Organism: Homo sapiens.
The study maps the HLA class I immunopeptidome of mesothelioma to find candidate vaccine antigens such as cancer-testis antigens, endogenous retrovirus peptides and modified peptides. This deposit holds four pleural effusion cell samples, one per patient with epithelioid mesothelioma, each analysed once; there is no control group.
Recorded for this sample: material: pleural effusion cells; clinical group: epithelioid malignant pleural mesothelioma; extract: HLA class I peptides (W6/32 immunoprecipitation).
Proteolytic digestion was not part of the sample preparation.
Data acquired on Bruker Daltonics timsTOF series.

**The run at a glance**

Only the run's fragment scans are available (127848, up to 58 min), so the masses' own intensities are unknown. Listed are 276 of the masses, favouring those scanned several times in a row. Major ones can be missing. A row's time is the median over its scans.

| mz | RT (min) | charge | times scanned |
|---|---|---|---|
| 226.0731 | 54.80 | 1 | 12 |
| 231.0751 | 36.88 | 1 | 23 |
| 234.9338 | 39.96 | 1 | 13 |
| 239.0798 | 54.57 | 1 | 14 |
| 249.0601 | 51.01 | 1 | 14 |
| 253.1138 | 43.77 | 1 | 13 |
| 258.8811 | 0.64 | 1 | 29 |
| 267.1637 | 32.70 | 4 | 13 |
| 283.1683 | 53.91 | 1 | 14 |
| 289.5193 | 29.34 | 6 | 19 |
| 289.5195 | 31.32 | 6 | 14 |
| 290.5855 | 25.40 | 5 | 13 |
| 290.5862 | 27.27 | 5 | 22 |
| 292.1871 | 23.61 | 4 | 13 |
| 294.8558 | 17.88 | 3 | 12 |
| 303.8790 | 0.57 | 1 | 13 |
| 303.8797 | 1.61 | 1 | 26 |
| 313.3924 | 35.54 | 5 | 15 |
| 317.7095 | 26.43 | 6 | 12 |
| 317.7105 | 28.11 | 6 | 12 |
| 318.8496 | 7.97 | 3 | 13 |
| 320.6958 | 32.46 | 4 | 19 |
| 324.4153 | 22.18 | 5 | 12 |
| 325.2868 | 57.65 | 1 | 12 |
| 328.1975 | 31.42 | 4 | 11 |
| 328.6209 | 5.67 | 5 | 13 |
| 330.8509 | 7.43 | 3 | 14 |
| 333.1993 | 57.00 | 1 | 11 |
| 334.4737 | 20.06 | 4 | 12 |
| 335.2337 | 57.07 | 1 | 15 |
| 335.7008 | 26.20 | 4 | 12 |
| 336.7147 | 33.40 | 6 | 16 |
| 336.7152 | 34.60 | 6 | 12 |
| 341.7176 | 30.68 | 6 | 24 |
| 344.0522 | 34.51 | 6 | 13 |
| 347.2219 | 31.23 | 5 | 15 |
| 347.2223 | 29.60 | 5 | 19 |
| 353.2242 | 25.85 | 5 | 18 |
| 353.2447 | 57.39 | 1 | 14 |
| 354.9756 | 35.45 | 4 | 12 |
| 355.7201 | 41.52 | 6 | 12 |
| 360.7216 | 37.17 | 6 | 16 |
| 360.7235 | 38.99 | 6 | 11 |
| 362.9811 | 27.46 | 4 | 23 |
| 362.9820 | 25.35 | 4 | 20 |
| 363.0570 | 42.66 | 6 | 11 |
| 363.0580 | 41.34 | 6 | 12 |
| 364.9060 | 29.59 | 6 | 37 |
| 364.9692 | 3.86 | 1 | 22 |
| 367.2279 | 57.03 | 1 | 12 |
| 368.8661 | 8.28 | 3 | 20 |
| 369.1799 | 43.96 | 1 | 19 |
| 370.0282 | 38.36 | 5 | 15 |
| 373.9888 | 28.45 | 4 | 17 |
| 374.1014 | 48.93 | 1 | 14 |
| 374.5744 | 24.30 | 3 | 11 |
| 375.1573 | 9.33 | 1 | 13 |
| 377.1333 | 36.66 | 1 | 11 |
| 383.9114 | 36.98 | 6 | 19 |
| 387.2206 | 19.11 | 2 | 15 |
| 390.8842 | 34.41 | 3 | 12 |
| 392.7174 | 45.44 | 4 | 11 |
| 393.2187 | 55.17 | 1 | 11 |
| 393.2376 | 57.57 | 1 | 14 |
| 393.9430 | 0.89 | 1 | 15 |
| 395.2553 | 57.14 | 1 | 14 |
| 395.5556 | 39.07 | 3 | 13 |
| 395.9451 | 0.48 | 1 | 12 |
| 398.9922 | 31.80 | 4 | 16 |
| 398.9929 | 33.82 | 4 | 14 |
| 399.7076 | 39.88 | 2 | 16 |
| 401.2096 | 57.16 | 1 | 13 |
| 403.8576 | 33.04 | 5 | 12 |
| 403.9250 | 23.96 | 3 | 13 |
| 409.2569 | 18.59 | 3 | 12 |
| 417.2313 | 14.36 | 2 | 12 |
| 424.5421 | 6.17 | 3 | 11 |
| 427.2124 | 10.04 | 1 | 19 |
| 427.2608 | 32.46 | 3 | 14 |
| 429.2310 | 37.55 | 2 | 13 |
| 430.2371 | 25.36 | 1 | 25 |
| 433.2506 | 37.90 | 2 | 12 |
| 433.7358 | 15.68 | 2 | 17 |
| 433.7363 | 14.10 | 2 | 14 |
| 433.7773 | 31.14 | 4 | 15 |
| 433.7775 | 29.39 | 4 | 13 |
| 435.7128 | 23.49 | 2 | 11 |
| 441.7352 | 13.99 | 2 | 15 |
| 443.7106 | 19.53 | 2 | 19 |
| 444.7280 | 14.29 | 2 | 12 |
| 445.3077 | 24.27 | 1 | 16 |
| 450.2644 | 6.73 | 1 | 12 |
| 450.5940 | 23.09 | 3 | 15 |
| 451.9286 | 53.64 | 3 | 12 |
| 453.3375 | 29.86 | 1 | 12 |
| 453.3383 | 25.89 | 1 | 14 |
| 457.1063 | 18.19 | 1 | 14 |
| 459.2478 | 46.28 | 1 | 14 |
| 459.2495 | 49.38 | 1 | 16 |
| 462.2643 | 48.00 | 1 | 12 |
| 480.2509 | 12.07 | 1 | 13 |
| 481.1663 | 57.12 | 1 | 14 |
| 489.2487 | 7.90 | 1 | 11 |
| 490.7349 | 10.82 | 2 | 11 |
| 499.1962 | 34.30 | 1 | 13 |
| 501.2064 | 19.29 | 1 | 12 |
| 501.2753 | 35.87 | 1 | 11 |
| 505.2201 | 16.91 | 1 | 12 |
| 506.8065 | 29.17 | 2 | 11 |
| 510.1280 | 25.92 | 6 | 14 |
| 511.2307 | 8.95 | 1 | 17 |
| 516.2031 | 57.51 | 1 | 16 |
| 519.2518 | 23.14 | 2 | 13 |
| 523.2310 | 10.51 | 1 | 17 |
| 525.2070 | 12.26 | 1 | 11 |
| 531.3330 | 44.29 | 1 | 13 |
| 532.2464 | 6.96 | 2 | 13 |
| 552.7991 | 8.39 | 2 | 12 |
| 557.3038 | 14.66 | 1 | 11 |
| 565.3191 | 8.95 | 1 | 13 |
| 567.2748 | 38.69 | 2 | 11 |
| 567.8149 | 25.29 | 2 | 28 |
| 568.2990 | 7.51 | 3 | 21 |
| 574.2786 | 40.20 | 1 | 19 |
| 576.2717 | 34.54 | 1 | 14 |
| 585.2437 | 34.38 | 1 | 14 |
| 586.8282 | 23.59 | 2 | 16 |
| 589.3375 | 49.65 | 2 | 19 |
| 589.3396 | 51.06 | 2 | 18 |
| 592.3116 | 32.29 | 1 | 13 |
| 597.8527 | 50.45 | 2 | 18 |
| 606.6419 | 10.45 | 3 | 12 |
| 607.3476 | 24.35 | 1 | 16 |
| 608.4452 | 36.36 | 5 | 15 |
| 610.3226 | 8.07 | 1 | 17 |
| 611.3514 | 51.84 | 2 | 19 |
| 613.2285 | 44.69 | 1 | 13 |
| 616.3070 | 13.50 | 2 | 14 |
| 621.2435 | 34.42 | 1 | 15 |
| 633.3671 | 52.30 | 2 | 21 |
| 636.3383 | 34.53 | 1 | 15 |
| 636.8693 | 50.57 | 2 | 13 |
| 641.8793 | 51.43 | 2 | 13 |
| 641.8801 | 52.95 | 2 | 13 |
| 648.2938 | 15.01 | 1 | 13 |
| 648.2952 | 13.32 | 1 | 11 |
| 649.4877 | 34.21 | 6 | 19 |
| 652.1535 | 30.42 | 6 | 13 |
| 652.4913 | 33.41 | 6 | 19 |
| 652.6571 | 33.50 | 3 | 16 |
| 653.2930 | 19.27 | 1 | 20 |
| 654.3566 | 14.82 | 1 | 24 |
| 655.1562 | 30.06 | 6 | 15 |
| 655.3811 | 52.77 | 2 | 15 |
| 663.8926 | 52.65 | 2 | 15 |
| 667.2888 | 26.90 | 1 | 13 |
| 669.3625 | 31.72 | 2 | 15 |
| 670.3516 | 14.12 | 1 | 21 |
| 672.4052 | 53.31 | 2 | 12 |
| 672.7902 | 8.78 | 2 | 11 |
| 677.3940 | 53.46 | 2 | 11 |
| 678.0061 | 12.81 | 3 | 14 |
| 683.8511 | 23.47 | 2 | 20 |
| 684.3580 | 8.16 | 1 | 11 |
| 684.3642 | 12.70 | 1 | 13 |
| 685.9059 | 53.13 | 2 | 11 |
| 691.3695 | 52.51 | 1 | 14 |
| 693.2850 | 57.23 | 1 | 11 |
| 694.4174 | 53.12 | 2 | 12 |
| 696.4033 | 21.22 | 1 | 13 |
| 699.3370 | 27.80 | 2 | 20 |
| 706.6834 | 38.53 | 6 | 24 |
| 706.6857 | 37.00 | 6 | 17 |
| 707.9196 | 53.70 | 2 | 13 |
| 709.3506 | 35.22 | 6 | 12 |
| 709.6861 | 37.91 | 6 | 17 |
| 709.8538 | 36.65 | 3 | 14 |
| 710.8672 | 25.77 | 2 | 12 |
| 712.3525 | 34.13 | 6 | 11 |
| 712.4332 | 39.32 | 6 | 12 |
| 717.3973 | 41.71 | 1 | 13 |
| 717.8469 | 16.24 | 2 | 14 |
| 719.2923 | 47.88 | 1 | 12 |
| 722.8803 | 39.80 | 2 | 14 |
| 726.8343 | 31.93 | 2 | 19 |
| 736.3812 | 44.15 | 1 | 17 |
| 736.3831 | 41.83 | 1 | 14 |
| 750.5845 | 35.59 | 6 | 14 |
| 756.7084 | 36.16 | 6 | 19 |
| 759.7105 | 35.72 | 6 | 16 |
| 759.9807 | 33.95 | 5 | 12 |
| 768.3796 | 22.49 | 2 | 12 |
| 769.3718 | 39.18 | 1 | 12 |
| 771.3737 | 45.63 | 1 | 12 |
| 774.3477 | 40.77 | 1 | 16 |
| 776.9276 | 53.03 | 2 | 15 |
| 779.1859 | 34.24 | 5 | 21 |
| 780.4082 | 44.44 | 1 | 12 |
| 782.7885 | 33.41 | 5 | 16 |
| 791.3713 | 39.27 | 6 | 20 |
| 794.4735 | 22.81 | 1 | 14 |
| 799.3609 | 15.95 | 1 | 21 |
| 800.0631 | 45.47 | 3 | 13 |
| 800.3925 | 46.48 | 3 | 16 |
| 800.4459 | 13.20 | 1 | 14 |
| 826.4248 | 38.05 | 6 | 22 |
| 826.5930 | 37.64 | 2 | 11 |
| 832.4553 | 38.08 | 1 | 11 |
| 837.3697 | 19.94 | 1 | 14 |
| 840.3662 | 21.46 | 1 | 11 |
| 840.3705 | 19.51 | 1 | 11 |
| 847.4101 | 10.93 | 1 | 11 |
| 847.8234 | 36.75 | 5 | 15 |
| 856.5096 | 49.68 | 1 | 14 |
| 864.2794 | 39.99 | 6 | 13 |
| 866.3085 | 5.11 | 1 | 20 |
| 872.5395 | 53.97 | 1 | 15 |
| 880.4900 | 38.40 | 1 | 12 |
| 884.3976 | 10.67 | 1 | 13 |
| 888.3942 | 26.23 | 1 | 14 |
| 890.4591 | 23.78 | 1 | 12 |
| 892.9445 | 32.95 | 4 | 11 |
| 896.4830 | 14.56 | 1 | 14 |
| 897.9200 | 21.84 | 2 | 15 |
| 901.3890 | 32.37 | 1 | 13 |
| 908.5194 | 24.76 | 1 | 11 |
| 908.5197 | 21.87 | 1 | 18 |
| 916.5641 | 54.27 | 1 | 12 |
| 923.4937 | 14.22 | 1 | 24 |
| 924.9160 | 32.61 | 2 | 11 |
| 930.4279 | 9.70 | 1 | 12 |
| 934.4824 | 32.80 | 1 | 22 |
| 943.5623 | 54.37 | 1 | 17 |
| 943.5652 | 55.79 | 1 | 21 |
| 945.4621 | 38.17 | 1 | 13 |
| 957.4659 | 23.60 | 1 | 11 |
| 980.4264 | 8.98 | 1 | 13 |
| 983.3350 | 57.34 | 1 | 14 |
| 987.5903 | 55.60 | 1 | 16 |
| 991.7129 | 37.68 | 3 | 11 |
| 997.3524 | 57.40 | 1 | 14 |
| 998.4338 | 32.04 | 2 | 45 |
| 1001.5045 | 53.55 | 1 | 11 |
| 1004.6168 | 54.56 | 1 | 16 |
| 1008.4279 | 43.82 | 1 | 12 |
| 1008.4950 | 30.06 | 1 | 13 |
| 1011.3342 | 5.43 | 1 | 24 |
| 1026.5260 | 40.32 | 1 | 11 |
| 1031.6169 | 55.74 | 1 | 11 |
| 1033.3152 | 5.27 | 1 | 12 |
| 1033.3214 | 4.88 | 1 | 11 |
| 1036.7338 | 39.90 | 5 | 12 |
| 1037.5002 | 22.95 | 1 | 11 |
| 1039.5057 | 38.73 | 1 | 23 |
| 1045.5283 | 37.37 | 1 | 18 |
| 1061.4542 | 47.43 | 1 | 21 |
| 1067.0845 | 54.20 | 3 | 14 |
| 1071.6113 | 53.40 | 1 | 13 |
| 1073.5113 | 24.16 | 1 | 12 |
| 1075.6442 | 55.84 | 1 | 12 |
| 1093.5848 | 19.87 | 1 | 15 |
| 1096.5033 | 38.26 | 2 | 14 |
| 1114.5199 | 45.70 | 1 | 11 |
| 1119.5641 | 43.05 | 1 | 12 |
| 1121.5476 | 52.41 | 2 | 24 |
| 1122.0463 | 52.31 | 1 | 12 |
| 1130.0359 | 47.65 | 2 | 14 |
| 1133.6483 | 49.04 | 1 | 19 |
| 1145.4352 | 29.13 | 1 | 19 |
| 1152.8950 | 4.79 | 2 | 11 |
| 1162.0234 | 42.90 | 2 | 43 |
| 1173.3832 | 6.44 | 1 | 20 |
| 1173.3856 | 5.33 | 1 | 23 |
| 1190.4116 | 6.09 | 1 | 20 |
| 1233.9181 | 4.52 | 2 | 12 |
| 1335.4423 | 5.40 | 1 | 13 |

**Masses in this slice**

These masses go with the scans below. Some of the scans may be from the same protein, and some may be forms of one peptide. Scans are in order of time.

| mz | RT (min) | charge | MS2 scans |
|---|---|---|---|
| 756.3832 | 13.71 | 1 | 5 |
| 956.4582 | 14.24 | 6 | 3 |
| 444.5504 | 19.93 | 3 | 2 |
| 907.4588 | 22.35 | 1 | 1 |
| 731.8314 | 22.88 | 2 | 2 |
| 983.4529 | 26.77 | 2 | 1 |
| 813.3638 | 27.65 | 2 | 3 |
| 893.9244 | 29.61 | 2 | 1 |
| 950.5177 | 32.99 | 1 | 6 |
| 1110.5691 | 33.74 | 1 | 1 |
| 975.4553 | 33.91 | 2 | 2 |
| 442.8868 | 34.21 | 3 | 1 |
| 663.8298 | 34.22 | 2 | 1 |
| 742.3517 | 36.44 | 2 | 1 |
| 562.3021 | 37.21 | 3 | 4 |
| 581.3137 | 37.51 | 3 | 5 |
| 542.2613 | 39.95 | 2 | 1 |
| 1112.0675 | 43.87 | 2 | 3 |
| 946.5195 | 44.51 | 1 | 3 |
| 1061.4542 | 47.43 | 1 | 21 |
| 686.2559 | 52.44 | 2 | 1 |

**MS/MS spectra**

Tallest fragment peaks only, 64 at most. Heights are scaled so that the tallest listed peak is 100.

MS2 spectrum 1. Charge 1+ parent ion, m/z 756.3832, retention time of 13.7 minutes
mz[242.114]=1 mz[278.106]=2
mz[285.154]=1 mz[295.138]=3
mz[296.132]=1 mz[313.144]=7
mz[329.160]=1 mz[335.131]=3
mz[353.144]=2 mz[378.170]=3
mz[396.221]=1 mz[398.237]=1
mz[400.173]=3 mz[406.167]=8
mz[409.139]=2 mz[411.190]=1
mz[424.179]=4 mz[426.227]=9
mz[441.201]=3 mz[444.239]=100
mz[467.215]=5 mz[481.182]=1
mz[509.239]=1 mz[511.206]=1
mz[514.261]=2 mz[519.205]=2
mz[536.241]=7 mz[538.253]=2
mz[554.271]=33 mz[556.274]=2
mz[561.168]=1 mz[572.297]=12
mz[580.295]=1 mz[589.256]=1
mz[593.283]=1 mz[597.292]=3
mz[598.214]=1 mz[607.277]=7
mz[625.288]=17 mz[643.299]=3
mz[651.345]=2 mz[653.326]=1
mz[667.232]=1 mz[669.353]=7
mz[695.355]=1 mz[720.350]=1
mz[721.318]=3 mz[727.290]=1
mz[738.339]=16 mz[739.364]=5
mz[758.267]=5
Peptide: SPQPGSAL
Confidence: very strong
Competing matches: nothing close
Protein: AT-rich interactive domain-containing protein 1A (ARID1A, O14497)
Ions assigned:
| m/z | ion |
|---|---|
| 444.239 | y5 |
| 572.297 | y6 |
| 669.353 | y7 |
| 313.144 | b3 |
| 467.215 | b5 |
| 554.271 | b6 |
| 625.288 | b7 |
| 426.227 | y5-H2O |
| 651.345 | y7-H2O |
| 536.241 | b6-H2O |
| 607.277 | b7-H2O |
| 285.154 | a3 |
| 597.292 | a7 |
| 739.364 | parent-NH3 |
| 242.114 | internal-PGS |
| 538.253 | internal-PQPGSA |

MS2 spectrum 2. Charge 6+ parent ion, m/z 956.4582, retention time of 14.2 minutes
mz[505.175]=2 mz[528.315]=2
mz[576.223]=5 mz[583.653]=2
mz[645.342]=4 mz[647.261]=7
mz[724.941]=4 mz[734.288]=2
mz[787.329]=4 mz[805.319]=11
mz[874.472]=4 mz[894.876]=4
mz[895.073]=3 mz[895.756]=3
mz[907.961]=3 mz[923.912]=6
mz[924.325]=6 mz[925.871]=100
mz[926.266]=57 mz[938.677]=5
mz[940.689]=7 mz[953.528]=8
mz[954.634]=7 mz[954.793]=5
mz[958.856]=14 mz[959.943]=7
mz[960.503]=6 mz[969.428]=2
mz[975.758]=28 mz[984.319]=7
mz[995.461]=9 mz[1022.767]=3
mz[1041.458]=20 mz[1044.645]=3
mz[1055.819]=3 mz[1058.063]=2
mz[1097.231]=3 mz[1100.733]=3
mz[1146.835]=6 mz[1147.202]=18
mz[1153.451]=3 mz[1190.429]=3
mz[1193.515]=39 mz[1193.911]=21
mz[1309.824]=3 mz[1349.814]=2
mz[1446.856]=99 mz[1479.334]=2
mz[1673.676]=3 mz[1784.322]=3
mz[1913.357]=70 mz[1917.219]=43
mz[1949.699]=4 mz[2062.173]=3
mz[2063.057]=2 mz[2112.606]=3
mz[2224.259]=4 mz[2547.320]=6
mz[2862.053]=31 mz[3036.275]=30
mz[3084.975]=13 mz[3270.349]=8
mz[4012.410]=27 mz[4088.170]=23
Peptide: no confident match

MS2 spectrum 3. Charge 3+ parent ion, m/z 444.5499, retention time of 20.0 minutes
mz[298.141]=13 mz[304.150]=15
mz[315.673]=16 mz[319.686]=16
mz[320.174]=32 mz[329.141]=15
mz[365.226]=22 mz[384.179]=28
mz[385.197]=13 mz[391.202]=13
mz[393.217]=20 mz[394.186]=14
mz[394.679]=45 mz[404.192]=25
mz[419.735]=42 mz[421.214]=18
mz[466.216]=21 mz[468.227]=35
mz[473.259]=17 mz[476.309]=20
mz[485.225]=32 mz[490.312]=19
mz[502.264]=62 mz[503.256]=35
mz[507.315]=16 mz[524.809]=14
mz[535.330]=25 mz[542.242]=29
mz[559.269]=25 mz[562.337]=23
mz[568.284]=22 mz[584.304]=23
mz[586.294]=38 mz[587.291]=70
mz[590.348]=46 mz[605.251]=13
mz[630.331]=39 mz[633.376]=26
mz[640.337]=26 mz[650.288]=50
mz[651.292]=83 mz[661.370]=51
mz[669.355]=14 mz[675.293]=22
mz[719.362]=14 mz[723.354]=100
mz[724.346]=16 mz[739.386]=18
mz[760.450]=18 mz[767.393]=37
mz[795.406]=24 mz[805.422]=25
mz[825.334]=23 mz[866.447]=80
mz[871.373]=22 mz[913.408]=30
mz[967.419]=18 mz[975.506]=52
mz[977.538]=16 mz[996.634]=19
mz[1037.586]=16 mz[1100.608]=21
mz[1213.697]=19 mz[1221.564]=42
Peptide: HVKPGFAEHFY
Confidence: strong
Competing matches: nothing close
Protein: F-box only protein 11 (FBXO11, Q86XK2)
Ions assigned:
| m/z | ion |
|---|---|
| 329.141 | y2 |
| 466.216 | y3 |
| 298.141 | y4 2+ |
| 967.419 | y8 |
| 365.226 | b3 |
| 866.447 | b8 |
| 502.264 | b9 2+ |

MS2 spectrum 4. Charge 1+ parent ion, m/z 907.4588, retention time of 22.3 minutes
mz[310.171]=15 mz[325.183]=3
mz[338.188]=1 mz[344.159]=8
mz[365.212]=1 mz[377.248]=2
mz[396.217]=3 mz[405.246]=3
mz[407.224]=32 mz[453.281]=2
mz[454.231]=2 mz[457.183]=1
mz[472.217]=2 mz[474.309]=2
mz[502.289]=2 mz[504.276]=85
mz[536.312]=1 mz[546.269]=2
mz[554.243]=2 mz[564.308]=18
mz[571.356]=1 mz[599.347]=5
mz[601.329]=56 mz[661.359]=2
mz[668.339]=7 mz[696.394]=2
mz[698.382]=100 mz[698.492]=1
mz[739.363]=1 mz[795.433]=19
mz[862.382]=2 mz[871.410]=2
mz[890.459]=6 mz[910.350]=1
Peptide: APAPVQPPM
Confidence: strong
Competing matches: nothing close
Protein: AT-rich interactive domain-containing protein 1A (ARID1A, O14497)
Ions assigned:
| m/z | ion |
|---|---|
| 344.159 | y3 |
| 472.217 | y4 |
| 668.339 | y6 |
| 564.308 | b6 |
| 661.359 | b7 |
| 536.312 | a6 |

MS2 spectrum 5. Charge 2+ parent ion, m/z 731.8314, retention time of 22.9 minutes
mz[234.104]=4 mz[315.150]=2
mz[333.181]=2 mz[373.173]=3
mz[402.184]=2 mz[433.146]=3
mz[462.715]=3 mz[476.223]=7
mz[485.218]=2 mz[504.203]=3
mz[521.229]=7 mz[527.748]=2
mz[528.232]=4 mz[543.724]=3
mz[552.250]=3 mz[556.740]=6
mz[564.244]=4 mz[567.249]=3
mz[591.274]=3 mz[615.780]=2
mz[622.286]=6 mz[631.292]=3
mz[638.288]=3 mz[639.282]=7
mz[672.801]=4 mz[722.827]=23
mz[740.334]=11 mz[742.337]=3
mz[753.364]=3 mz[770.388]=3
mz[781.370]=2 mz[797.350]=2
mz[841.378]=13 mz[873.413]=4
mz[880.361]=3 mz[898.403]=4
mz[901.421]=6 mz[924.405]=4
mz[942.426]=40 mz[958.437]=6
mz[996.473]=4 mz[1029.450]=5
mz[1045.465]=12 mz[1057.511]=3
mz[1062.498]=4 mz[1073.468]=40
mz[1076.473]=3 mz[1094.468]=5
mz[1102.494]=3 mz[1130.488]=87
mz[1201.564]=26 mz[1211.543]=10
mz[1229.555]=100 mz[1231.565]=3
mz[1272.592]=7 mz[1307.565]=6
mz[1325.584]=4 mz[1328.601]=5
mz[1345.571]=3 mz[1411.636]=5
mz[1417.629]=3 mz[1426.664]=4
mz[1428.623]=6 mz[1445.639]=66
Peptide: GDFRYTTTMGVNT
Confidence: very strong
Competing matches: nothing close
Protein: Complement C1r subcomponent (C1R, P00736)
Ions assigned:
| m/z | ion |
|---|---|
| 234.104 | y2 |
| 521.229 | y5 |
| 622.286 | y6 |
| 476.223 | b4 |
| 639.282 | b5 |
| 740.334 | b6 |
| 841.378 | b7 |
| 942.426 | b8 |
| 1073.468 | b9 |
| 1130.488 | b10 |
| 1229.555 | b11 |
| 373.173 | y4-NH3 |
| 504.203 | y5-NH3 |
| 1272.592 | y11-H2O |
| 924.405 | b8-H2O |
| 462.715 | b8-H2O 2+ |
| 528.232 | b9-H2O 2+ |
| 556.740 | b10-H2O 2+ |
| 1211.543 | b11-H2O |
| 1325.584 | b12-H2O |
| 1045.465 | a9 |
| 1102.494 | a10 |
| 1201.564 | a11 |
| 722.827 | parent-H2O 2+ |
| 402.184 | internal-MGVN |

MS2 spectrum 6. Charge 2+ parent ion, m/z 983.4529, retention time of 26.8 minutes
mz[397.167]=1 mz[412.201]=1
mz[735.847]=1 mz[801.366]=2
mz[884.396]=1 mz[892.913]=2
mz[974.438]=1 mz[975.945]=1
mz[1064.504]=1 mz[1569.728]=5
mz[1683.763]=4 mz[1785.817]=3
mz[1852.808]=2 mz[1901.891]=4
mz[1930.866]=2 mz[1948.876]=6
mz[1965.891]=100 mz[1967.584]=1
Peptide: LPNGDFRYTTTM[+15.9949]GVNTY
Confidence: strong
Competing matches: nothing close
Protein: Complement C1r subcomponent (C1R, P00736)
Ions assigned:
| m/z | ion |
|---|---|
| 397.167 | y3 |
| 801.366 | y7 |
| 1852.808 | y16 |
| 1064.504 | b9 |
| 735.847 | b13 2+ |
| 1569.728 | b14 |
| 1683.763 | b15 |
| 892.913 | b16 2+ |
| 884.396 | y8-H2O |
| 974.438 | parent-H2O 2+ |
| 1965.891 | parent |

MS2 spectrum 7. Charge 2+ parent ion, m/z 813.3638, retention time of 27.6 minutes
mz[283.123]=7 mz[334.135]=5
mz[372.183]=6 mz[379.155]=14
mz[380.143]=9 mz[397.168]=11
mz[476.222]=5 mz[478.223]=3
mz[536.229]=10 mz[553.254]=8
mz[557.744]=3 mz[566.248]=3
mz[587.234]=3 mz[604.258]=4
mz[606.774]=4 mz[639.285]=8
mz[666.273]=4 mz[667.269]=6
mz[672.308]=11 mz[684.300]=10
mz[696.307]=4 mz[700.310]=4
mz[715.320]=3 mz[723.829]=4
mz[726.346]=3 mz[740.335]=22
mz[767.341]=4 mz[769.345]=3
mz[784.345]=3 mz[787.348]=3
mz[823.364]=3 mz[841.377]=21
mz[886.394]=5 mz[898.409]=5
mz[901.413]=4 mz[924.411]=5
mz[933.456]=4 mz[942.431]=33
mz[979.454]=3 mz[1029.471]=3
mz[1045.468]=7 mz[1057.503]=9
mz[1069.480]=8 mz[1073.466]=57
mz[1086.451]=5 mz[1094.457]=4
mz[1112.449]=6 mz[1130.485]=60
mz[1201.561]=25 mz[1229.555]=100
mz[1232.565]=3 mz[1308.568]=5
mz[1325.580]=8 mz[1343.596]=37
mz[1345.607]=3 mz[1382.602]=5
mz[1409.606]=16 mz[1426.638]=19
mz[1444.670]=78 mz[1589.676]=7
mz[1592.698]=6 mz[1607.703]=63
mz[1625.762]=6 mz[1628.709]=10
Relative to scan 5, the neutral mass is about 163.06 Da heavier. Recurring here: scan 5's b4, b5, b6, b7, b8, b9, b10 and b11. Moved by the same mass: that scan's y2 to 397.168 (y3 here), y5 to 684.300 (y6 here).
Peptide: GDFRYTTTMGVNTY
Confidence: very strong
Competing matches: nothing close
Protein: Complement C1r subcomponent (C1R, P00736)
Ions assigned:
| m/z | ion |
|---|---|
| 283.123 | y2 |
| 397.168 | y3 |
| 553.254 | y5 |
| 684.300 | y6 |
| 886.394 | y8 |
| 476.222 | b4 |
| 639.285 | b5 |
| 740.335 | b6 |
| 841.377 | b7 |
| 942.431 | b8 |
| 1073.466 | b9 |
| 1130.485 | b10 |
| 1229.555 | b11 |
| 1343.596 | b12 |
| 672.308 | b12 2+ |
| 379.155 | y3-H2O |
| 380.143 | y3-NH3 |
| 478.223 | y4-H2O |
| 536.229 | y5-NH3 |
| 667.269 | y6-NH3 |
| 767.341 | y7-H2O |
| 823.364 | b7-H2O |
| 924.411 | b8-H2O |
| 606.774 | b11-NH3 2+ |
| 1325.580 | b12-H2O |
| 1426.638 | b13-H2O |
| 1045.468 | a9 |
| 1201.561 | a11 |
| 372.183 | internal-GVNT |

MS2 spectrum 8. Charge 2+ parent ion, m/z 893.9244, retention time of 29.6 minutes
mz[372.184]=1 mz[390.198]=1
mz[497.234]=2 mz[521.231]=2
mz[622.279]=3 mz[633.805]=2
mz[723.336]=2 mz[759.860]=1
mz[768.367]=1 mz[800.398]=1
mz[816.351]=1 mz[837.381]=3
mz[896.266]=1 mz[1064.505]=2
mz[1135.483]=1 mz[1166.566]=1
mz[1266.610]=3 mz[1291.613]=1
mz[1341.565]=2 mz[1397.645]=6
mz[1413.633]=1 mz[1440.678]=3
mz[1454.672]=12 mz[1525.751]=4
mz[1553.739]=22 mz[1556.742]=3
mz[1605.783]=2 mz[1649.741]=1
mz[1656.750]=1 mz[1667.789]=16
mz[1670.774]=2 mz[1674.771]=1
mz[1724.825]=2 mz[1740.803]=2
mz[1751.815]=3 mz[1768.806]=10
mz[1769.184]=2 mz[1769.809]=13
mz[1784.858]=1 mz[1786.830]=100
Against scan 5, this peptide measures about 324.19 Da heavier. Recurring here: that scan's y5 and y6. Moved by the same mass: scan 5's b4 to 800.398 (b7 here), b6 to 1064.505 (b9 here), b8 to 1266.610 (b11 here), b9 to 1397.645 (b12 here), b10 to 1454.672 (b13 here).
Peptide: LPNGDFRYTTTMGVNT
Confidence: very strong
Competing matches: nothing close
Protein: Complement C1r subcomponent (C1R, P00736)
Ions assigned:
| m/z | ion |
|---|---|
| 390.198 | y4 |
| 521.231 | y5 |
| 622.279 | y6 |
| 723.336 | y7 |
| 837.381 | y15 2+ |
| 497.234 | b5 |
| 800.398 | b7 |
| 1064.505 | b9 |
| 1266.610 | b11 |
| 633.805 | b11 2+ |
| 1397.645 | b12 |
| 1454.672 | b13 |
| 1553.739 | b14 |
| 1667.789 | b15 |
| 372.184 | y4-H2O |
| 1656.750 | y15-NH3 |
| 768.367 | b14-H2O 2+ |
| 1649.741 | b15-H2O |
| 1525.751 | a14 |
| 1786.830 | parent |

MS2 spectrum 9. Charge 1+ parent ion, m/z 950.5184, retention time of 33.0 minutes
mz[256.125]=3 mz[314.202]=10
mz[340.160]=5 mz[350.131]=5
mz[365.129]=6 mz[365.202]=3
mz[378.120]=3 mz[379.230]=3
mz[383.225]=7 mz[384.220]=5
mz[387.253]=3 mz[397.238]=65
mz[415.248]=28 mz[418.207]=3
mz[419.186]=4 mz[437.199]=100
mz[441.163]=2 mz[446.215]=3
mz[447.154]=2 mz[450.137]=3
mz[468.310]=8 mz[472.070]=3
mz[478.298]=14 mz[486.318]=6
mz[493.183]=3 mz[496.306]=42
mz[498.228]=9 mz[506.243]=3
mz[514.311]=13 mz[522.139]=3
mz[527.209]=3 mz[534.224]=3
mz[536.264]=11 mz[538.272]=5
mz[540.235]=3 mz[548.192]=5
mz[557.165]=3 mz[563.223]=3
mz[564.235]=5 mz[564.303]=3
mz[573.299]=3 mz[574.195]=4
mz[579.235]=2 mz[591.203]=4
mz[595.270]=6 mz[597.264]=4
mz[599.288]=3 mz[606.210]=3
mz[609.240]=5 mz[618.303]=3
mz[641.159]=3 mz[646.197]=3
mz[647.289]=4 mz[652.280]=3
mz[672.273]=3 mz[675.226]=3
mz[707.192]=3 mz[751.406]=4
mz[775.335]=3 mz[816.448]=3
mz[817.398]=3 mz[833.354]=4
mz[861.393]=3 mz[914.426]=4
Peptide: TVITVPTGY
Confidence: very strong
Competing matches: nothing close
Protein: Complement C1r subcomponent (C1R, P00736)
Ions assigned:
| m/z | ion |
|---|---|
| 437.199 | y4 |
| 536.264 | y5 |
| 314.202 | b3 |
| 415.248 | b4 |
| 514.311 | b5 |
| 419.186 | y4-H2O |
| 397.238 | b4-H2O |
| 496.306 | b5-H2O |
| 751.406 | b8-H2O |
| 387.253 | a4 |
| 486.318 | a5 |
| 256.125 | internal-PTG |

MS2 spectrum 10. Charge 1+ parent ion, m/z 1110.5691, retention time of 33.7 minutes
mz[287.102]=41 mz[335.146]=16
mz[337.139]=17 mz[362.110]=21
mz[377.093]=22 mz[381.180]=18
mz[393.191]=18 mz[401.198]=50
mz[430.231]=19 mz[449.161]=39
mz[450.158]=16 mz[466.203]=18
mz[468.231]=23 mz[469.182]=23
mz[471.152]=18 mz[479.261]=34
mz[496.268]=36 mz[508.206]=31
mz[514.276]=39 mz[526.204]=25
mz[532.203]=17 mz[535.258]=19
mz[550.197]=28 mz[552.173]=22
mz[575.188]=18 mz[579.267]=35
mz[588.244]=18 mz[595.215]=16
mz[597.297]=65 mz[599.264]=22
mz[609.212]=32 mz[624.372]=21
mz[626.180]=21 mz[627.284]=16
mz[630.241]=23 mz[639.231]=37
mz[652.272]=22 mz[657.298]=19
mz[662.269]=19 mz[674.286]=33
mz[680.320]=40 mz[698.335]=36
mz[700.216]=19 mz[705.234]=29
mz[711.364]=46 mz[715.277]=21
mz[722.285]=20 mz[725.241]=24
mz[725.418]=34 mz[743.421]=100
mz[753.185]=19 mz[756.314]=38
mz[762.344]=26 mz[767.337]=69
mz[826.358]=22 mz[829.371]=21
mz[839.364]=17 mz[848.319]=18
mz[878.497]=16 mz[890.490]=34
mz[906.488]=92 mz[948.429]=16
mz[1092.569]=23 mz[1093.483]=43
Peptide: AEVTLKTYW
Confidence: very strong
Competing matches: nothing close
Protein: Phenylalanine--tRNA ligase alpha subunit (FARSA, Q9Y285)
Ions assigned:
| m/z | ion |
|---|---|
| 597.297 | y4 |
| 401.198 | b4 |
| 514.276 | b5 |
| 743.421 | b7 |
| 906.488 | b8 |
| 496.268 | b5-H2O |
| 725.418 | b7-H2O |
| 878.497 | a8 |
| 1092.569 | parent-H2O |

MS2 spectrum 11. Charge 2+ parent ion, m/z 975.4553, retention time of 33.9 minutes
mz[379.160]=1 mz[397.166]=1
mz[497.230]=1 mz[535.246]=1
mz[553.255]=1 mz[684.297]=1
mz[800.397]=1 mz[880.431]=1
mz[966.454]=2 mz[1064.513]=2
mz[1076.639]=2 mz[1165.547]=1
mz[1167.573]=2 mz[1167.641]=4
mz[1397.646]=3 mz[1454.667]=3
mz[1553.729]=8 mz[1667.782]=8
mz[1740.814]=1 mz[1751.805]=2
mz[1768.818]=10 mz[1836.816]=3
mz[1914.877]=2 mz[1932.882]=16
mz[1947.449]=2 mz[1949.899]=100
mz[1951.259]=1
Compared with scan 6, this peptide measures about 16.00 Da lighter. Recurring here: scan 6's b9 and y3. Shifted by that mass: scan 6's b14 to 1553.729, b15 to 1667.782, y16 to 1836.816.
Peptide: LPNGDFRYTTTMGVNTY
Confidence: very strong
Competing matches: nothing close
Protein: Complement C1r subcomponent (C1R, P00736)
Ions assigned:
| m/z | ion |
|---|---|
| 397.166 | y3 |
| 553.255 | y5 |
| 684.297 | y6 |
| 1836.816 | y16 |
| 497.230 | b5 |
| 800.397 | b7 |
| 1064.513 | b9 |
| 1165.547 | b10 |
| 1397.646 | b12 |
| 1454.667 | b13 |
| 1553.729 | b14 |
| 1667.782 | b15 |
| 1768.818 | b16 |
| 379.160 | y3-H2O |
| 535.246 | y5-H2O |
| 1751.805 | b16-NH3 |
| 1740.814 | a16 |
| 966.454 | parent-H2O 2+ |
| 1949.899 | parent |

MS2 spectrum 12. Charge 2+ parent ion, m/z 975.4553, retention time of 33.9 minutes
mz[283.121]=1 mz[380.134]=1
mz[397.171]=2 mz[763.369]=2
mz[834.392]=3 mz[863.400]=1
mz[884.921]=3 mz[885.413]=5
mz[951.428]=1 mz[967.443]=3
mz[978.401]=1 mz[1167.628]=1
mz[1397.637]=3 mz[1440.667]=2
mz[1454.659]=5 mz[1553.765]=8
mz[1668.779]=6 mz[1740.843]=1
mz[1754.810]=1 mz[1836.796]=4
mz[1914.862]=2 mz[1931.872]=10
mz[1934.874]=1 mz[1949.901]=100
Same precursor as scan 11 and at about the same time. The peaks in common include that scan's b12, b13, y3 and y16.
Peptide: LPNGDFRYTTTMGVNTY
Confidence: strong
Competing matches: nothing close
Protein: Complement C1r subcomponent (C1R, P00736)
Ions assigned:
| m/z | ion |
|---|---|
| 283.121 | y2 |
| 397.171 | y3 |
| 1836.796 | y16 |
| 1397.637 | b12 |
| 1454.659 | b13 |
| 1553.765 | b14 |
| 834.392 | b15 2+ |
| 884.921 | b16 2+ |
| 380.134 | y3-NH3 |
| 1949.901 | parent |
| 885.413 | b16 2+ M+1 |

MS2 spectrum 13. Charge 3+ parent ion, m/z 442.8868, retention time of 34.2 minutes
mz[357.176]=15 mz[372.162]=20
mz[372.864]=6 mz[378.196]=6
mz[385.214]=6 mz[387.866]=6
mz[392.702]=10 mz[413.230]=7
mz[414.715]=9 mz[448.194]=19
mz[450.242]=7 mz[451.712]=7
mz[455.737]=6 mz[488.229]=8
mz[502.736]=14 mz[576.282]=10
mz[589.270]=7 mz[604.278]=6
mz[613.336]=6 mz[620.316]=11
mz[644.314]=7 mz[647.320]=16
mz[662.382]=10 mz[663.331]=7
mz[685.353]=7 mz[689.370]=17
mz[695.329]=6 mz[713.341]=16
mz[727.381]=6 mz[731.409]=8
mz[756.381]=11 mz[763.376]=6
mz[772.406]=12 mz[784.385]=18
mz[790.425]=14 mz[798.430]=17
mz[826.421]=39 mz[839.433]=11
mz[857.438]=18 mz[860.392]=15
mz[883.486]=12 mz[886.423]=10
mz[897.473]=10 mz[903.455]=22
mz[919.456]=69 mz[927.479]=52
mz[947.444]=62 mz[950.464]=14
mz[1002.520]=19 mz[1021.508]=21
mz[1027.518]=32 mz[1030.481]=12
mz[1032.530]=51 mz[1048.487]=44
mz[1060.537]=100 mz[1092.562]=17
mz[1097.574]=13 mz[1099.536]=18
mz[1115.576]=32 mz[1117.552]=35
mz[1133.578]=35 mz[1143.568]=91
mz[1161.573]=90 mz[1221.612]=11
Peptide: SFHKFHYLTF
Confidence: very strong
Competing matches: nothing close
Protein: HLA class II histocompatibility antigen, DP alpha 1 chain (HLA-DPA1, P20036)
Ions assigned:
| m/z | ion |
|---|---|
| 1092.562 | y8 |
| 620.316 | y9 2+ |
| 372.162 | b3 |
| 647.320 | b5 |
| 784.385 | b6 |
| 392.702 | b6 2+ |
| 947.444 | b7 |
| 1060.537 | b8 |
| 1161.573 | b9 |
| 1221.612 | y9-H2O |
| 1143.568 | b9-H2O |
| 756.381 | a6 |
| 919.456 | a7 |
| 1032.530 | a8 |
| 1133.578 | a9 |
| 378.196 | internal-YLT |
| 413.230 | internal-FHK |
| 448.194 | internal-FHY |
| 576.282 | internal-KFHY |

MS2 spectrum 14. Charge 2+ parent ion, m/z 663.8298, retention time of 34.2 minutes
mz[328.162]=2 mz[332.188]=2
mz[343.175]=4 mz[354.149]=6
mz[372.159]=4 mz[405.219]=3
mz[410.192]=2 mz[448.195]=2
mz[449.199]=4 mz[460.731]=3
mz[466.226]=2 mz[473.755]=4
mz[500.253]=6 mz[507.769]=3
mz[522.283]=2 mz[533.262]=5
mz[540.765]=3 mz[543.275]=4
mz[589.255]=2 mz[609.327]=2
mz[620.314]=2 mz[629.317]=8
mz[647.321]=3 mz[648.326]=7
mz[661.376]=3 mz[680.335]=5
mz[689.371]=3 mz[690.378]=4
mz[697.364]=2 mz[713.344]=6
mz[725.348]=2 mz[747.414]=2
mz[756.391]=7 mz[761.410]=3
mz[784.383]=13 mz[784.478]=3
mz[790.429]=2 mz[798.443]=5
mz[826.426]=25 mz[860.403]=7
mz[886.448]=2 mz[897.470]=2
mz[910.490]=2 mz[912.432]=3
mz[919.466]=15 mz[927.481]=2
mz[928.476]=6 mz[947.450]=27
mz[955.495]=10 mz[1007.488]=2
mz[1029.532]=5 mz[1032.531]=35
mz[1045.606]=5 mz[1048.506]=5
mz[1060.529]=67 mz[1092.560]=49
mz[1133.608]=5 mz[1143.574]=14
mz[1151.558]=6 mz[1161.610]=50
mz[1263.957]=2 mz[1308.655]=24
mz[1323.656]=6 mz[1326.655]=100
Same neutral mass as scan 13, at another charge and at about the same time. Recurring here: scan 13's b3, b5, b6, b7, b8, y8 and y9 2+.
Peptide: SFHKFHYLTF
Confidence: very strong
Competing matches: nothing close
Protein: HLA class II histocompatibility antigen, DP alpha 1 chain (HLA-DPA1, P20036)
Ions assigned:
| m/z | ion |
|---|---|
| 543.275 | y4 |
| 680.335 | y5 |
| 955.495 | y7 |
| 1092.560 | y8 |
| 620.314 | y9 2+ |
| 372.159 | b3 |
| 500.253 | b4 |
| 647.321 | b5 |
| 784.383 | b6 |
| 947.450 | b7 |
| 1060.529 | b8 |
| 354.149 | b3-H2O |
| 629.317 | b5-H2O |
| 1143.574 | b9-H2O |
| 756.391 | a6 |
| 1032.531 | a8 |
| 1326.655 | parent |
| 448.195 | internal-FHY |

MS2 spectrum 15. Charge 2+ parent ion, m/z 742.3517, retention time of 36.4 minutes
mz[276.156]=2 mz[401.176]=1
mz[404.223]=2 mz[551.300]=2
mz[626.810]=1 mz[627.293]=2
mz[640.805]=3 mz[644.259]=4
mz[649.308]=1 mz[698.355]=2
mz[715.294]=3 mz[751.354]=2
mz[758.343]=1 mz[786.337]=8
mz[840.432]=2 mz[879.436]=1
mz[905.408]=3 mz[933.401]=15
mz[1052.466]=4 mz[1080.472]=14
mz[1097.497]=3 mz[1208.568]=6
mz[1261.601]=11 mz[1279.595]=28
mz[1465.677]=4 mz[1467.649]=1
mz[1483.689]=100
Peptide: REDQDAAFFKAW
Confidence: very strong
Competing matches: nothing close
Protein: Interferon regulatory factor 9 (IRF9, Q00978)
Ions assigned:
| m/z | ion |
|---|---|
| 404.223 | y3 |
| 551.300 | y4 |
| 698.355 | y5 |
| 840.432 | y7 |
| 401.176 | b3 |
| 644.259 | b5 |
| 715.294 | b6 |
| 786.337 | b7 |
| 933.401 | b8 |
| 1080.472 | b9 |
| 1208.568 | b10 |
| 1279.595 | b11 |
| 1261.601 | b11-H2O |
| 758.343 | a7 |
| 905.408 | a8 |
| 1052.466 | a9 |
| 1483.689 | parent |

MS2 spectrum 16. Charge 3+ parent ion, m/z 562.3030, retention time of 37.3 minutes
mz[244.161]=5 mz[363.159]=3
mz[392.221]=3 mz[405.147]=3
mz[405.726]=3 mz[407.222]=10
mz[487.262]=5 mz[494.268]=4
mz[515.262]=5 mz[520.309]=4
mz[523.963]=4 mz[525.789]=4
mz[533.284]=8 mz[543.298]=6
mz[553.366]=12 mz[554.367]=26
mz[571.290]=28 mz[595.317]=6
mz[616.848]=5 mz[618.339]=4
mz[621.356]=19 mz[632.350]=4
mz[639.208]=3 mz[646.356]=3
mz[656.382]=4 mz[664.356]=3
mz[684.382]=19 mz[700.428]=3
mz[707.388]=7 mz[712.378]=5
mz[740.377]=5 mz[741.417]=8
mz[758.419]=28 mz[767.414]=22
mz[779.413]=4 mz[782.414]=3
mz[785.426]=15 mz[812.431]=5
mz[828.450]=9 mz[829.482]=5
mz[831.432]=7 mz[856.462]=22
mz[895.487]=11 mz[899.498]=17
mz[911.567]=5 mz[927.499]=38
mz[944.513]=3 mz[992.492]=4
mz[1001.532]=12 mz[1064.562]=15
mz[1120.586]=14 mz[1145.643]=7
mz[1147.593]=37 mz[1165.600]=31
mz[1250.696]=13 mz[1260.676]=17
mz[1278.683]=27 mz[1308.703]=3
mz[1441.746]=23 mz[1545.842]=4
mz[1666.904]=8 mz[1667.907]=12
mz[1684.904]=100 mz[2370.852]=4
Peptide: DRWILTAAHTLYPK
Confidence: moderate
Competing matches: DRWILTAAHTIYPK, very weak
Protein: Complement C1r subcomponent (C1R, P00736) (or a close relative)
Ions assigned under the best match:
| m/z | ion |
|---|---|
| 244.161 | y2 |
| 407.222 | y3 |
| 520.309 | y4 |
| 621.356 | y5 |
| 758.419 | y6 |
| 1001.532 | y9 |
| 707.388 | y12 2+ |
| 523.963 | y13 3+ |
| 571.290 | b4 |
| 684.382 | b5 |
| 785.426 | b6 |
| 856.462 | b7 |
| 927.499 | b8 |
| 1064.562 | b9 |
| 1165.600 | b10 |
| 1278.683 | b11 |
| 1441.746 | b12 |
| 812.431 | y7-NH3 |
| 767.414 | b6-H2O |
| 1147.593 | b10-H2O |
| 1260.676 | b11-H2O |
| 712.378 | b12-H2O 2+ |
| 543.298 | a4 |
| 656.382 | a5 |
| 899.498 | a8 |
| 1250.696 | a11 |
| 1684.904 | parent |
| 515.262 | internal-HTLY |

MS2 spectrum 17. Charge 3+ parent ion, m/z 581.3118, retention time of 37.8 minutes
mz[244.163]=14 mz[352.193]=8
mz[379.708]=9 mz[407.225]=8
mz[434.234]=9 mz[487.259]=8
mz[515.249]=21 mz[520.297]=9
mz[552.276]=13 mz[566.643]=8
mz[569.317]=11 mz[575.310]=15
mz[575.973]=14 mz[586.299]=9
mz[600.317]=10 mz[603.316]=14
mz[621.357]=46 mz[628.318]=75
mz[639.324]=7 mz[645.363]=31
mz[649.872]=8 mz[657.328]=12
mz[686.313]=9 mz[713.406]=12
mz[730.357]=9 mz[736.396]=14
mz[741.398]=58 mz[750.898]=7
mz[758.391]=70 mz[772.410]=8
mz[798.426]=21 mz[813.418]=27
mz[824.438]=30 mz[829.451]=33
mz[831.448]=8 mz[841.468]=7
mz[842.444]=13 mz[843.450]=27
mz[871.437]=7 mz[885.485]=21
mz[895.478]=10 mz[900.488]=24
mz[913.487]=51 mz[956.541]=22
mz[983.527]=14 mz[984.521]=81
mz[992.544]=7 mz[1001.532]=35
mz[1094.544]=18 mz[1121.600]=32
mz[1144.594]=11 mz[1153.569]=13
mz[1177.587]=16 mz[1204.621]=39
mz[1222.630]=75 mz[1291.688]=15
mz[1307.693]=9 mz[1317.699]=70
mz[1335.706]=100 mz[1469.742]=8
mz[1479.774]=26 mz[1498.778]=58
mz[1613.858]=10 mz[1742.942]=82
Peptide: GDRWILTAAHTLYPK
Confidence: moderate
Competing matches: GDRWILTAAHTIYPK, very weak
Protein: Complement C1r subcomponent (C1R, P00736) (or a close relative)
Ions assigned under the best match:
| m/z | ion |
|---|---|
| 244.163 | y2 |
| 407.225 | y3 |
| 520.297 | y4 |
| 621.357 | y5 |
| 379.708 | y6 2+ |
| 829.451 | y7 |
| 900.488 | y8 |
| 1001.532 | y9 |
| 628.318 | b5 |
| 741.398 | b6 |
| 842.444 | b7 |
| 913.487 | b8 |
| 984.521 | b9 |
| 1121.600 | b10 |
| 1222.630 | b11 |
| 1335.706 | b12 |
| 1498.778 | b13 |
| 798.426 | b14 2+ |
| 983.527 | y9-H2O |
| 824.438 | b7-H2O |
| 895.478 | b8-H2O |
| 552.276 | b10-H2O 2+ |
| 1204.621 | b11-H2O |
| 603.316 | b11-NH3 2+ |
| 1317.699 | b12-H2O |
| 600.317 | a5 |
| 713.406 | a6 |
| 885.485 | a8 |
| 575.310 | parent-H2O 3+ |
| 352.193 | internal-HTL |

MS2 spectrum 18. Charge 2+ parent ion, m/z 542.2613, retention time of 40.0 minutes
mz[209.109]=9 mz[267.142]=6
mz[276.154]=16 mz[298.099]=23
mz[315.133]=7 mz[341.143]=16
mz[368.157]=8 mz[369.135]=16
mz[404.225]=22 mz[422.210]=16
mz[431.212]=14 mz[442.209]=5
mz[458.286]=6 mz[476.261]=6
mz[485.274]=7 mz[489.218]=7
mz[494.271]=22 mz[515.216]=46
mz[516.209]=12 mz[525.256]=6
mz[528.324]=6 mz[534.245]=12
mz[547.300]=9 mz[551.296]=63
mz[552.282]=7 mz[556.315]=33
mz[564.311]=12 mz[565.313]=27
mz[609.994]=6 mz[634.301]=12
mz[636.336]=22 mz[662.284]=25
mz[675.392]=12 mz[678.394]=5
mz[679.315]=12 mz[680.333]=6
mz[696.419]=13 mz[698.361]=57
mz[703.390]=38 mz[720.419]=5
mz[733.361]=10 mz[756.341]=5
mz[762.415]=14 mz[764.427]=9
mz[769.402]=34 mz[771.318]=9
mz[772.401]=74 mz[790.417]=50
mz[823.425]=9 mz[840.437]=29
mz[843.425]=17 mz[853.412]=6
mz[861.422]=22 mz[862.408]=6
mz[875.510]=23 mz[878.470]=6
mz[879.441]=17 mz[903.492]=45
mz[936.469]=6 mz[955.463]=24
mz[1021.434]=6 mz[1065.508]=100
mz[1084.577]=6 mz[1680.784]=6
Against scan 15, the neutral mass is about 400.18 Da lighter. Recurring here: scan 15's y3, y4, y5 and y7.
Peptide: QDAAFFKAW
Confidence: very strong
Competing matches: nothing close
Protein: Interferon regulatory factor 9 (IRF9, Q00978)
Ions assigned:
| m/z | ion |
|---|---|
| 404.225 | y3 |
| 551.296 | y4 |
| 276.154 | y4 2+ |
| 698.361 | y5 |
| 769.402 | y6 |
| 840.437 | y7 |
| 955.463 | y8 |
| 315.133 | b3 |
| 879.441 | b8 |
| 823.425 | y7-NH3 |
| 298.099 | b3-NH3 |
| 368.157 | b4-H2O |
| 369.135 | b4-NH3 |
| 515.216 | b5-H2O |
| 516.209 | b5-NH3 |
| 662.284 | b6-H2O |
| 861.422 | b8-H2O |
| 862.408 | b8-NH3 |
| 431.212 | b8-H2O 2+ |
| 494.271 | internal-AFFK |

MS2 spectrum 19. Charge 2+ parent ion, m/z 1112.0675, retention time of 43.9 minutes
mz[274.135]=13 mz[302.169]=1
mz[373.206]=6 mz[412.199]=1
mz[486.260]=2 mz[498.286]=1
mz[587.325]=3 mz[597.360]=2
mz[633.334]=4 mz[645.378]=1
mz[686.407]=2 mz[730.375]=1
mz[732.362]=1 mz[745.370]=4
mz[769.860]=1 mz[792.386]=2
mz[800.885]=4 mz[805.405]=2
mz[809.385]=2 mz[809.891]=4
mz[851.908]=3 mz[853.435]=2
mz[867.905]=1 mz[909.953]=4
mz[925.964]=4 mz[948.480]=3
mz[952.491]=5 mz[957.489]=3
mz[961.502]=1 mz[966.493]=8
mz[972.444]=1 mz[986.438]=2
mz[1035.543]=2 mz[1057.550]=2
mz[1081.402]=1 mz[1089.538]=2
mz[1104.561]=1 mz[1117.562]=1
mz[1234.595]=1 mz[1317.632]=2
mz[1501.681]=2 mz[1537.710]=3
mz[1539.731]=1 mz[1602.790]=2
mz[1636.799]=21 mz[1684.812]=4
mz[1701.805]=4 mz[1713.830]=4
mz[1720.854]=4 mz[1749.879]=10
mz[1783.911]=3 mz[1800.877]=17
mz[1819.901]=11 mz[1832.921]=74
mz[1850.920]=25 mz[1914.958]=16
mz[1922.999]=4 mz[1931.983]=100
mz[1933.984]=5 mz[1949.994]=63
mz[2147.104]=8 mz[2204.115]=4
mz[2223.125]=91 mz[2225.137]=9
Peptide: FPKPYPNNFETTTVITVPTG
Confidence: strong
Competing matches: nothing close
Protein: Complement C1r subcomponent (C1R, P00736)
Ions assigned:
| m/z | ion |
|---|---|
| 274.135 | y3 |
| 373.206 | y4 |
| 587.325 | y6 |
| 686.407 | y7 |
| 633.334 | b5 |
| 730.375 | b6 |
| 1234.595 | b10 |
| 1537.710 | b13 |
| 1636.799 | b14 |
| 1749.879 | b15 |
| 1850.920 | b16 |
| 925.964 | b16 2+ |
| 1949.994 | b17 |
| 1317.632 | b11-H2O |
| 809.891 | b14-H2O 2+ |
| 1832.921 | b16-H2O |
| 1931.983 | b17-H2O |
| 966.493 | b17-H2O 2+ |
| 2223.125 | parent |
| 302.169 | internal-TTV |

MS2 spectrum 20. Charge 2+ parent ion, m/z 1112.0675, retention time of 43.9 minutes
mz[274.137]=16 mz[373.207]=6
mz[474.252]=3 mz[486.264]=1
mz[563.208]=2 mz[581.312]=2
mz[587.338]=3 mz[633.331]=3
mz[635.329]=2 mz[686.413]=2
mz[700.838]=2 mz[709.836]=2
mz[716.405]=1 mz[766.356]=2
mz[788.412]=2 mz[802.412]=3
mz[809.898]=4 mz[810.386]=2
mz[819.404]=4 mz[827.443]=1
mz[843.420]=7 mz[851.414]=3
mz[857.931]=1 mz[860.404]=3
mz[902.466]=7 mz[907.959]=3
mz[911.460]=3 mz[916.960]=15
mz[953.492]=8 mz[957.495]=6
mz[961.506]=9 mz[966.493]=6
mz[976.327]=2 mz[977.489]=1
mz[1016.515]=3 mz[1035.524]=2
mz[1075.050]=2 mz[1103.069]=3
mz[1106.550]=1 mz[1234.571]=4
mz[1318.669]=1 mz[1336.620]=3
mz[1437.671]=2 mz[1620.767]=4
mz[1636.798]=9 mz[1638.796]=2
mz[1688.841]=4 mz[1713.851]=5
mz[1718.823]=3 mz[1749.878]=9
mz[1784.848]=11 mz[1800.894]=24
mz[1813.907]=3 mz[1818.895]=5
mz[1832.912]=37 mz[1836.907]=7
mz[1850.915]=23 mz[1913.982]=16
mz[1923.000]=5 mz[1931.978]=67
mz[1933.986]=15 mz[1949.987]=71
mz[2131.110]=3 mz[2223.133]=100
Same precursor as scan 19 and at about the same time. Recurring here: that scan's b14, b15, b16, b17, y3, y4, y6 and y7.
Peptide: FPKPYPNNFETTTVITVPTG
Confidence: strong
Competing matches: nothing close
Protein: Complement C1r subcomponent (C1R, P00736)
Ions assigned:
| m/z | ion |
|---|---|
| 274.137 | y3 |
| 373.207 | y4 |
| 474.252 | y5 |
| 587.338 | y6 |
| 686.413 | y7 |
| 633.331 | b5 |
| 1234.571 | b10 |
| 1636.798 | b14 |
| 1749.878 | b15 |
| 1850.915 | b16 |
| 1949.987 | b17 |
| 709.836 | b12-H2O 2+ |
| 809.898 | b14-H2O 2+ |
| 810.386 | b14-NH3 2+ |
| 1832.912 | b16-H2O |
| 916.960 | b16-H2O 2+ |
| 1931.978 | b17-H2O |
| 966.493 | b17-H2O 2+ |
| 1103.069 | parent-H2O 2+ |
| 2223.133 | parent |
| 486.264 | internal-PKPY |

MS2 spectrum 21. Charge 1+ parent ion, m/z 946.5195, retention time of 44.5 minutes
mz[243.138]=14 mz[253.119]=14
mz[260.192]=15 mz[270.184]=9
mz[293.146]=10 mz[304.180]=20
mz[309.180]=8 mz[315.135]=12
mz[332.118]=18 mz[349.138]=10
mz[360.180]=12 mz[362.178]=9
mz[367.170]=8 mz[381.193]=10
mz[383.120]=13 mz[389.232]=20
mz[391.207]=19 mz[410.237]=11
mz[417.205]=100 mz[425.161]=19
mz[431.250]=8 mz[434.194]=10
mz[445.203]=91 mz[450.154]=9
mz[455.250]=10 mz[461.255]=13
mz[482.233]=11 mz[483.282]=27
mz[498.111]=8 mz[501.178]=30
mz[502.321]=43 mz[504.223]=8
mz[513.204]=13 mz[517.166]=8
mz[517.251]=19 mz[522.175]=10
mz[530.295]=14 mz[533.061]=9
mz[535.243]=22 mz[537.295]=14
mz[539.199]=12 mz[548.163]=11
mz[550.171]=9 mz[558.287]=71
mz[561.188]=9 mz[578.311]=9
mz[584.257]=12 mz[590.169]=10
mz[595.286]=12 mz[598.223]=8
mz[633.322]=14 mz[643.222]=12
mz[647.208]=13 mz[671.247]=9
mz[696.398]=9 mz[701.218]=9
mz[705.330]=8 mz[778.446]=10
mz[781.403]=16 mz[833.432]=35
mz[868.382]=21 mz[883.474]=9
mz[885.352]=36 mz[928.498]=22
Peptide: IEVCLEKL
Confidence: strong
Competing matches: nothing close
Protein: DmX-like protein 1 (DMXL1, Q9Y485)
Ions assigned:
| m/z | ion |
|---|---|
| 260.192 | y2 |
| 389.232 | y3 |
| 502.321 | y4 |
| 833.432 | y7 |
| 445.203 | b4 |
| 558.287 | b5 |
| 417.205 | a4 |
| 530.295 | a5 |
| 928.498 | parent-H2O |
| 332.118 | internal-EVC |

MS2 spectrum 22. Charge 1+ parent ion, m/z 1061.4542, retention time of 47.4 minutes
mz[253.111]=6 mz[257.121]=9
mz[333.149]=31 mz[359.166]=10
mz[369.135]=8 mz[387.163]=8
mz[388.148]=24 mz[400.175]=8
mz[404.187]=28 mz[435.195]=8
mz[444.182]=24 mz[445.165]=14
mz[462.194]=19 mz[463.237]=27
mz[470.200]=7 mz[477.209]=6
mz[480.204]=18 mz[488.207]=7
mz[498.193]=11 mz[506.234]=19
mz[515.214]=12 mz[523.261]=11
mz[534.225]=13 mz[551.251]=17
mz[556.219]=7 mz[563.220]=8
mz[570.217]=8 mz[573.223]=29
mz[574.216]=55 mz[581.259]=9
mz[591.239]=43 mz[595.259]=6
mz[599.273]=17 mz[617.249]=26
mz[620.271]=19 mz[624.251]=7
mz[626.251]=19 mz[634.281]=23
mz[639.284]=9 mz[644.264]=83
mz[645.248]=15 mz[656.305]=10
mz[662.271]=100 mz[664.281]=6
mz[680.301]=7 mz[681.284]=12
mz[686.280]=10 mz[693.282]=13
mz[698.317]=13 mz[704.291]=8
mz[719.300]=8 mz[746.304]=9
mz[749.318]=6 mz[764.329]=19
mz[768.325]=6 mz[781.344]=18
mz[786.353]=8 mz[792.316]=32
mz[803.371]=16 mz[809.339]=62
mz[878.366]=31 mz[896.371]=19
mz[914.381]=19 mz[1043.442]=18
Peptide: EEFGQAFSF
Confidence: very strong
Competing matches: nothing close
Protein: HLA class II histocompatibility antigen, DP alpha 1 chain (HLA-DPA1, P20036)
Ions assigned:
| m/z | ion |
|---|---|
| 253.111 | y2 |
| 400.175 | y3 |
| 599.273 | y5 |
| 656.305 | y6 |
| 803.371 | y7 |
| 591.239 | b5 |
| 662.271 | b6 |
| 809.339 | b7 |
| 896.371 | b8 |
| 581.259 | y5-H2O |
| 639.284 | y6-NH3 |
| 786.353 | y7-NH3 |
| 914.381 | y8-H2O |
| 445.165 | b4-H2O |
| 573.223 | b5-H2O |
| 574.216 | b5-NH3 |
| 644.264 | b6-H2O |
| 645.248 | b6-NH3 |
| 792.316 | b7-NH3 |
| 878.366 | b8-H2O |
| 634.281 | a6 |
| 781.344 | a7 |
| 1043.442 | parent-H2O |
| 257.121 | internal-GQA |
| 333.149 | internal-FGQ |
| 404.187 | internal-FGQA |
| 462.194 | internal-EFGQ |

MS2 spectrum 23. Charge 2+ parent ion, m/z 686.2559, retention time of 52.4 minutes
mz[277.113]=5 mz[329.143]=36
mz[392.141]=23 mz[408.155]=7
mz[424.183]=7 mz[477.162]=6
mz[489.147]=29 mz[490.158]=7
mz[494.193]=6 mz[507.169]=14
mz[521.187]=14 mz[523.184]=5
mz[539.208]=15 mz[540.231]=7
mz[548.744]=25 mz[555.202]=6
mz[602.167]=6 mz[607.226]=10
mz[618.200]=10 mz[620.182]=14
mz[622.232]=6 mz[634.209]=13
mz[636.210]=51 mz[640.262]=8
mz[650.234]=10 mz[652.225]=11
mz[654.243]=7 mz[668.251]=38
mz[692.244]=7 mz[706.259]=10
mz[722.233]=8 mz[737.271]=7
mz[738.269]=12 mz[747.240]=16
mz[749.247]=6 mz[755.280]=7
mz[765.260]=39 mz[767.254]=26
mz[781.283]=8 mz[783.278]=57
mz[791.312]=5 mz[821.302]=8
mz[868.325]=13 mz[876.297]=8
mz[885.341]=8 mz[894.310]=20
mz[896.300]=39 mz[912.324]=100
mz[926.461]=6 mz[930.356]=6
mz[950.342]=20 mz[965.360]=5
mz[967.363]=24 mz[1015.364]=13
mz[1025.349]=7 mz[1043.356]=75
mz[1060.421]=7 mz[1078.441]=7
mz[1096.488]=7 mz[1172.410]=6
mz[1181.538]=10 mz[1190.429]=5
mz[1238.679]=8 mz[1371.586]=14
Peptide: FEFDEDEMFY
Confidence: very strong
Competing matches: nothing close
Protein: HLA class II histocompatibility antigen, DP alpha 1 chain (HLA-DPA1, P20036)
Ions assigned:
| m/z | ion |
|---|---|
| 329.143 | y2 |
| 277.113 | b2 |
| 424.183 | b3 |
| 539.208 | b4 |
| 668.251 | b5 |
| 783.278 | b6 |
| 912.324 | b7 |
| 1043.356 | b8 |
| 1190.429 | b9 |
| 650.234 | b5-H2O |
| 765.260 | b6-H2O |
| 894.310 | b7-H2O |
| 1025.349 | b8-H2O |
| 1172.410 | b9-H2O |
| 640.262 | a5 |
| 755.280 | a6 |
| 1015.364 | a8 |
| 392.141 | internal-EFD |
| 408.155 | internal-EMF |
| 489.147 | internal-DEDE |
| 507.169 | internal-FDED |
| 521.187 | internal-EFDE |
| 523.184 | internal-DEMF |
| 490.158 | internal-DEDE M+1 |

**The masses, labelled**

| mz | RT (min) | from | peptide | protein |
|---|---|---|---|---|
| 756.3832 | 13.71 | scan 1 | SPQPGSAL | ARID1A |
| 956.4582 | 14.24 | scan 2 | unlabelled | - |
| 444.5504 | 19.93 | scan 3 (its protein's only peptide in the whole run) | HVKPGFAEHFY | FBXO11 (rests on one peptide) |
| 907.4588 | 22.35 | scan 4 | APAPVQPPM | ARID1A |
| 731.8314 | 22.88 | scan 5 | GDFRYTTTMGVNT | C1R |
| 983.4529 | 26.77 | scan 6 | LPNGDFRYTTTM[+15.9949]GVNTY | C1R |
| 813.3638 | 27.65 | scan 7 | GDFRYTTTMGVNTY | C1R |
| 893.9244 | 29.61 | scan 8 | LPNGDFRYTTTMGVNT | C1R |
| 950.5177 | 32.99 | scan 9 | TVITVPTGY | C1R |
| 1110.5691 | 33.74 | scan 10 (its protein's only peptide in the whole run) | AEVTLKTYW | FARSA (rests on one peptide) |
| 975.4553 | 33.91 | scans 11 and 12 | LPNGDFRYTTTMGVNTY | C1R |
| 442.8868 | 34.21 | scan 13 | SFHKFHYLTF | HLA-DPA1 |
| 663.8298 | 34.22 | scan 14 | SFHKFHYLTF | HLA-DPA1 |
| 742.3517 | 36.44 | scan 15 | REDQDAAFFKAW | IRF9 |
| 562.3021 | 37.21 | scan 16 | DRWILTAAHTLYPK (I or L uncertain) | C1R (or a close relative) |
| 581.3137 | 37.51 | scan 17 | GDRWILTAAHTLYPK (I or L uncertain) | C1R (or a close relative) |
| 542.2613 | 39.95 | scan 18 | QDAAFFKAW | IRF9 |
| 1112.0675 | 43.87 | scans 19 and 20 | FPKPYPNNFETTTVITVPTG | C1R |
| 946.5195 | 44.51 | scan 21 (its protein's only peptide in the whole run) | IEVCLEKL | DMXL1 (rests on one peptide) |
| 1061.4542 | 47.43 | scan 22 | EEFGQAFSF | HLA-DPA1 |
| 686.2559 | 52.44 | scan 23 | FEFDEDEMFY | HLA-DPA1 |

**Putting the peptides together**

- Scans 1 and 4: 2 peptides of AT-rich interactive domain-containing protein 1A (ARID1A, O14497). These scans cover residues 764-771 and 1626-1634 of its 2285 residues.
- Scans 5, 6, 7, 8, 9, 11, 12, 16, 17, 19 and 20: 8 peptides of Complement C1r subcomponent (C1R, P00736). These scans cover residues 34-54, 382-398 and 493-507 of its 705 residues. 2 of the peptides could also come from a close relative.
- Scans 13, 14, 22 and 23: 3 peptides of HLA class II histocompatibility antigen, DP alpha 1 chain (HLA-DPA1, P20036). These scans cover residues 55-64, 77-85 and 175-184 of its 260 residues.
- Scans 15 and 18: 2 peptides of Interferon regulatory factor 9 (IRF9, Q00978). These scans cover residues 51-62 of its 393 residues.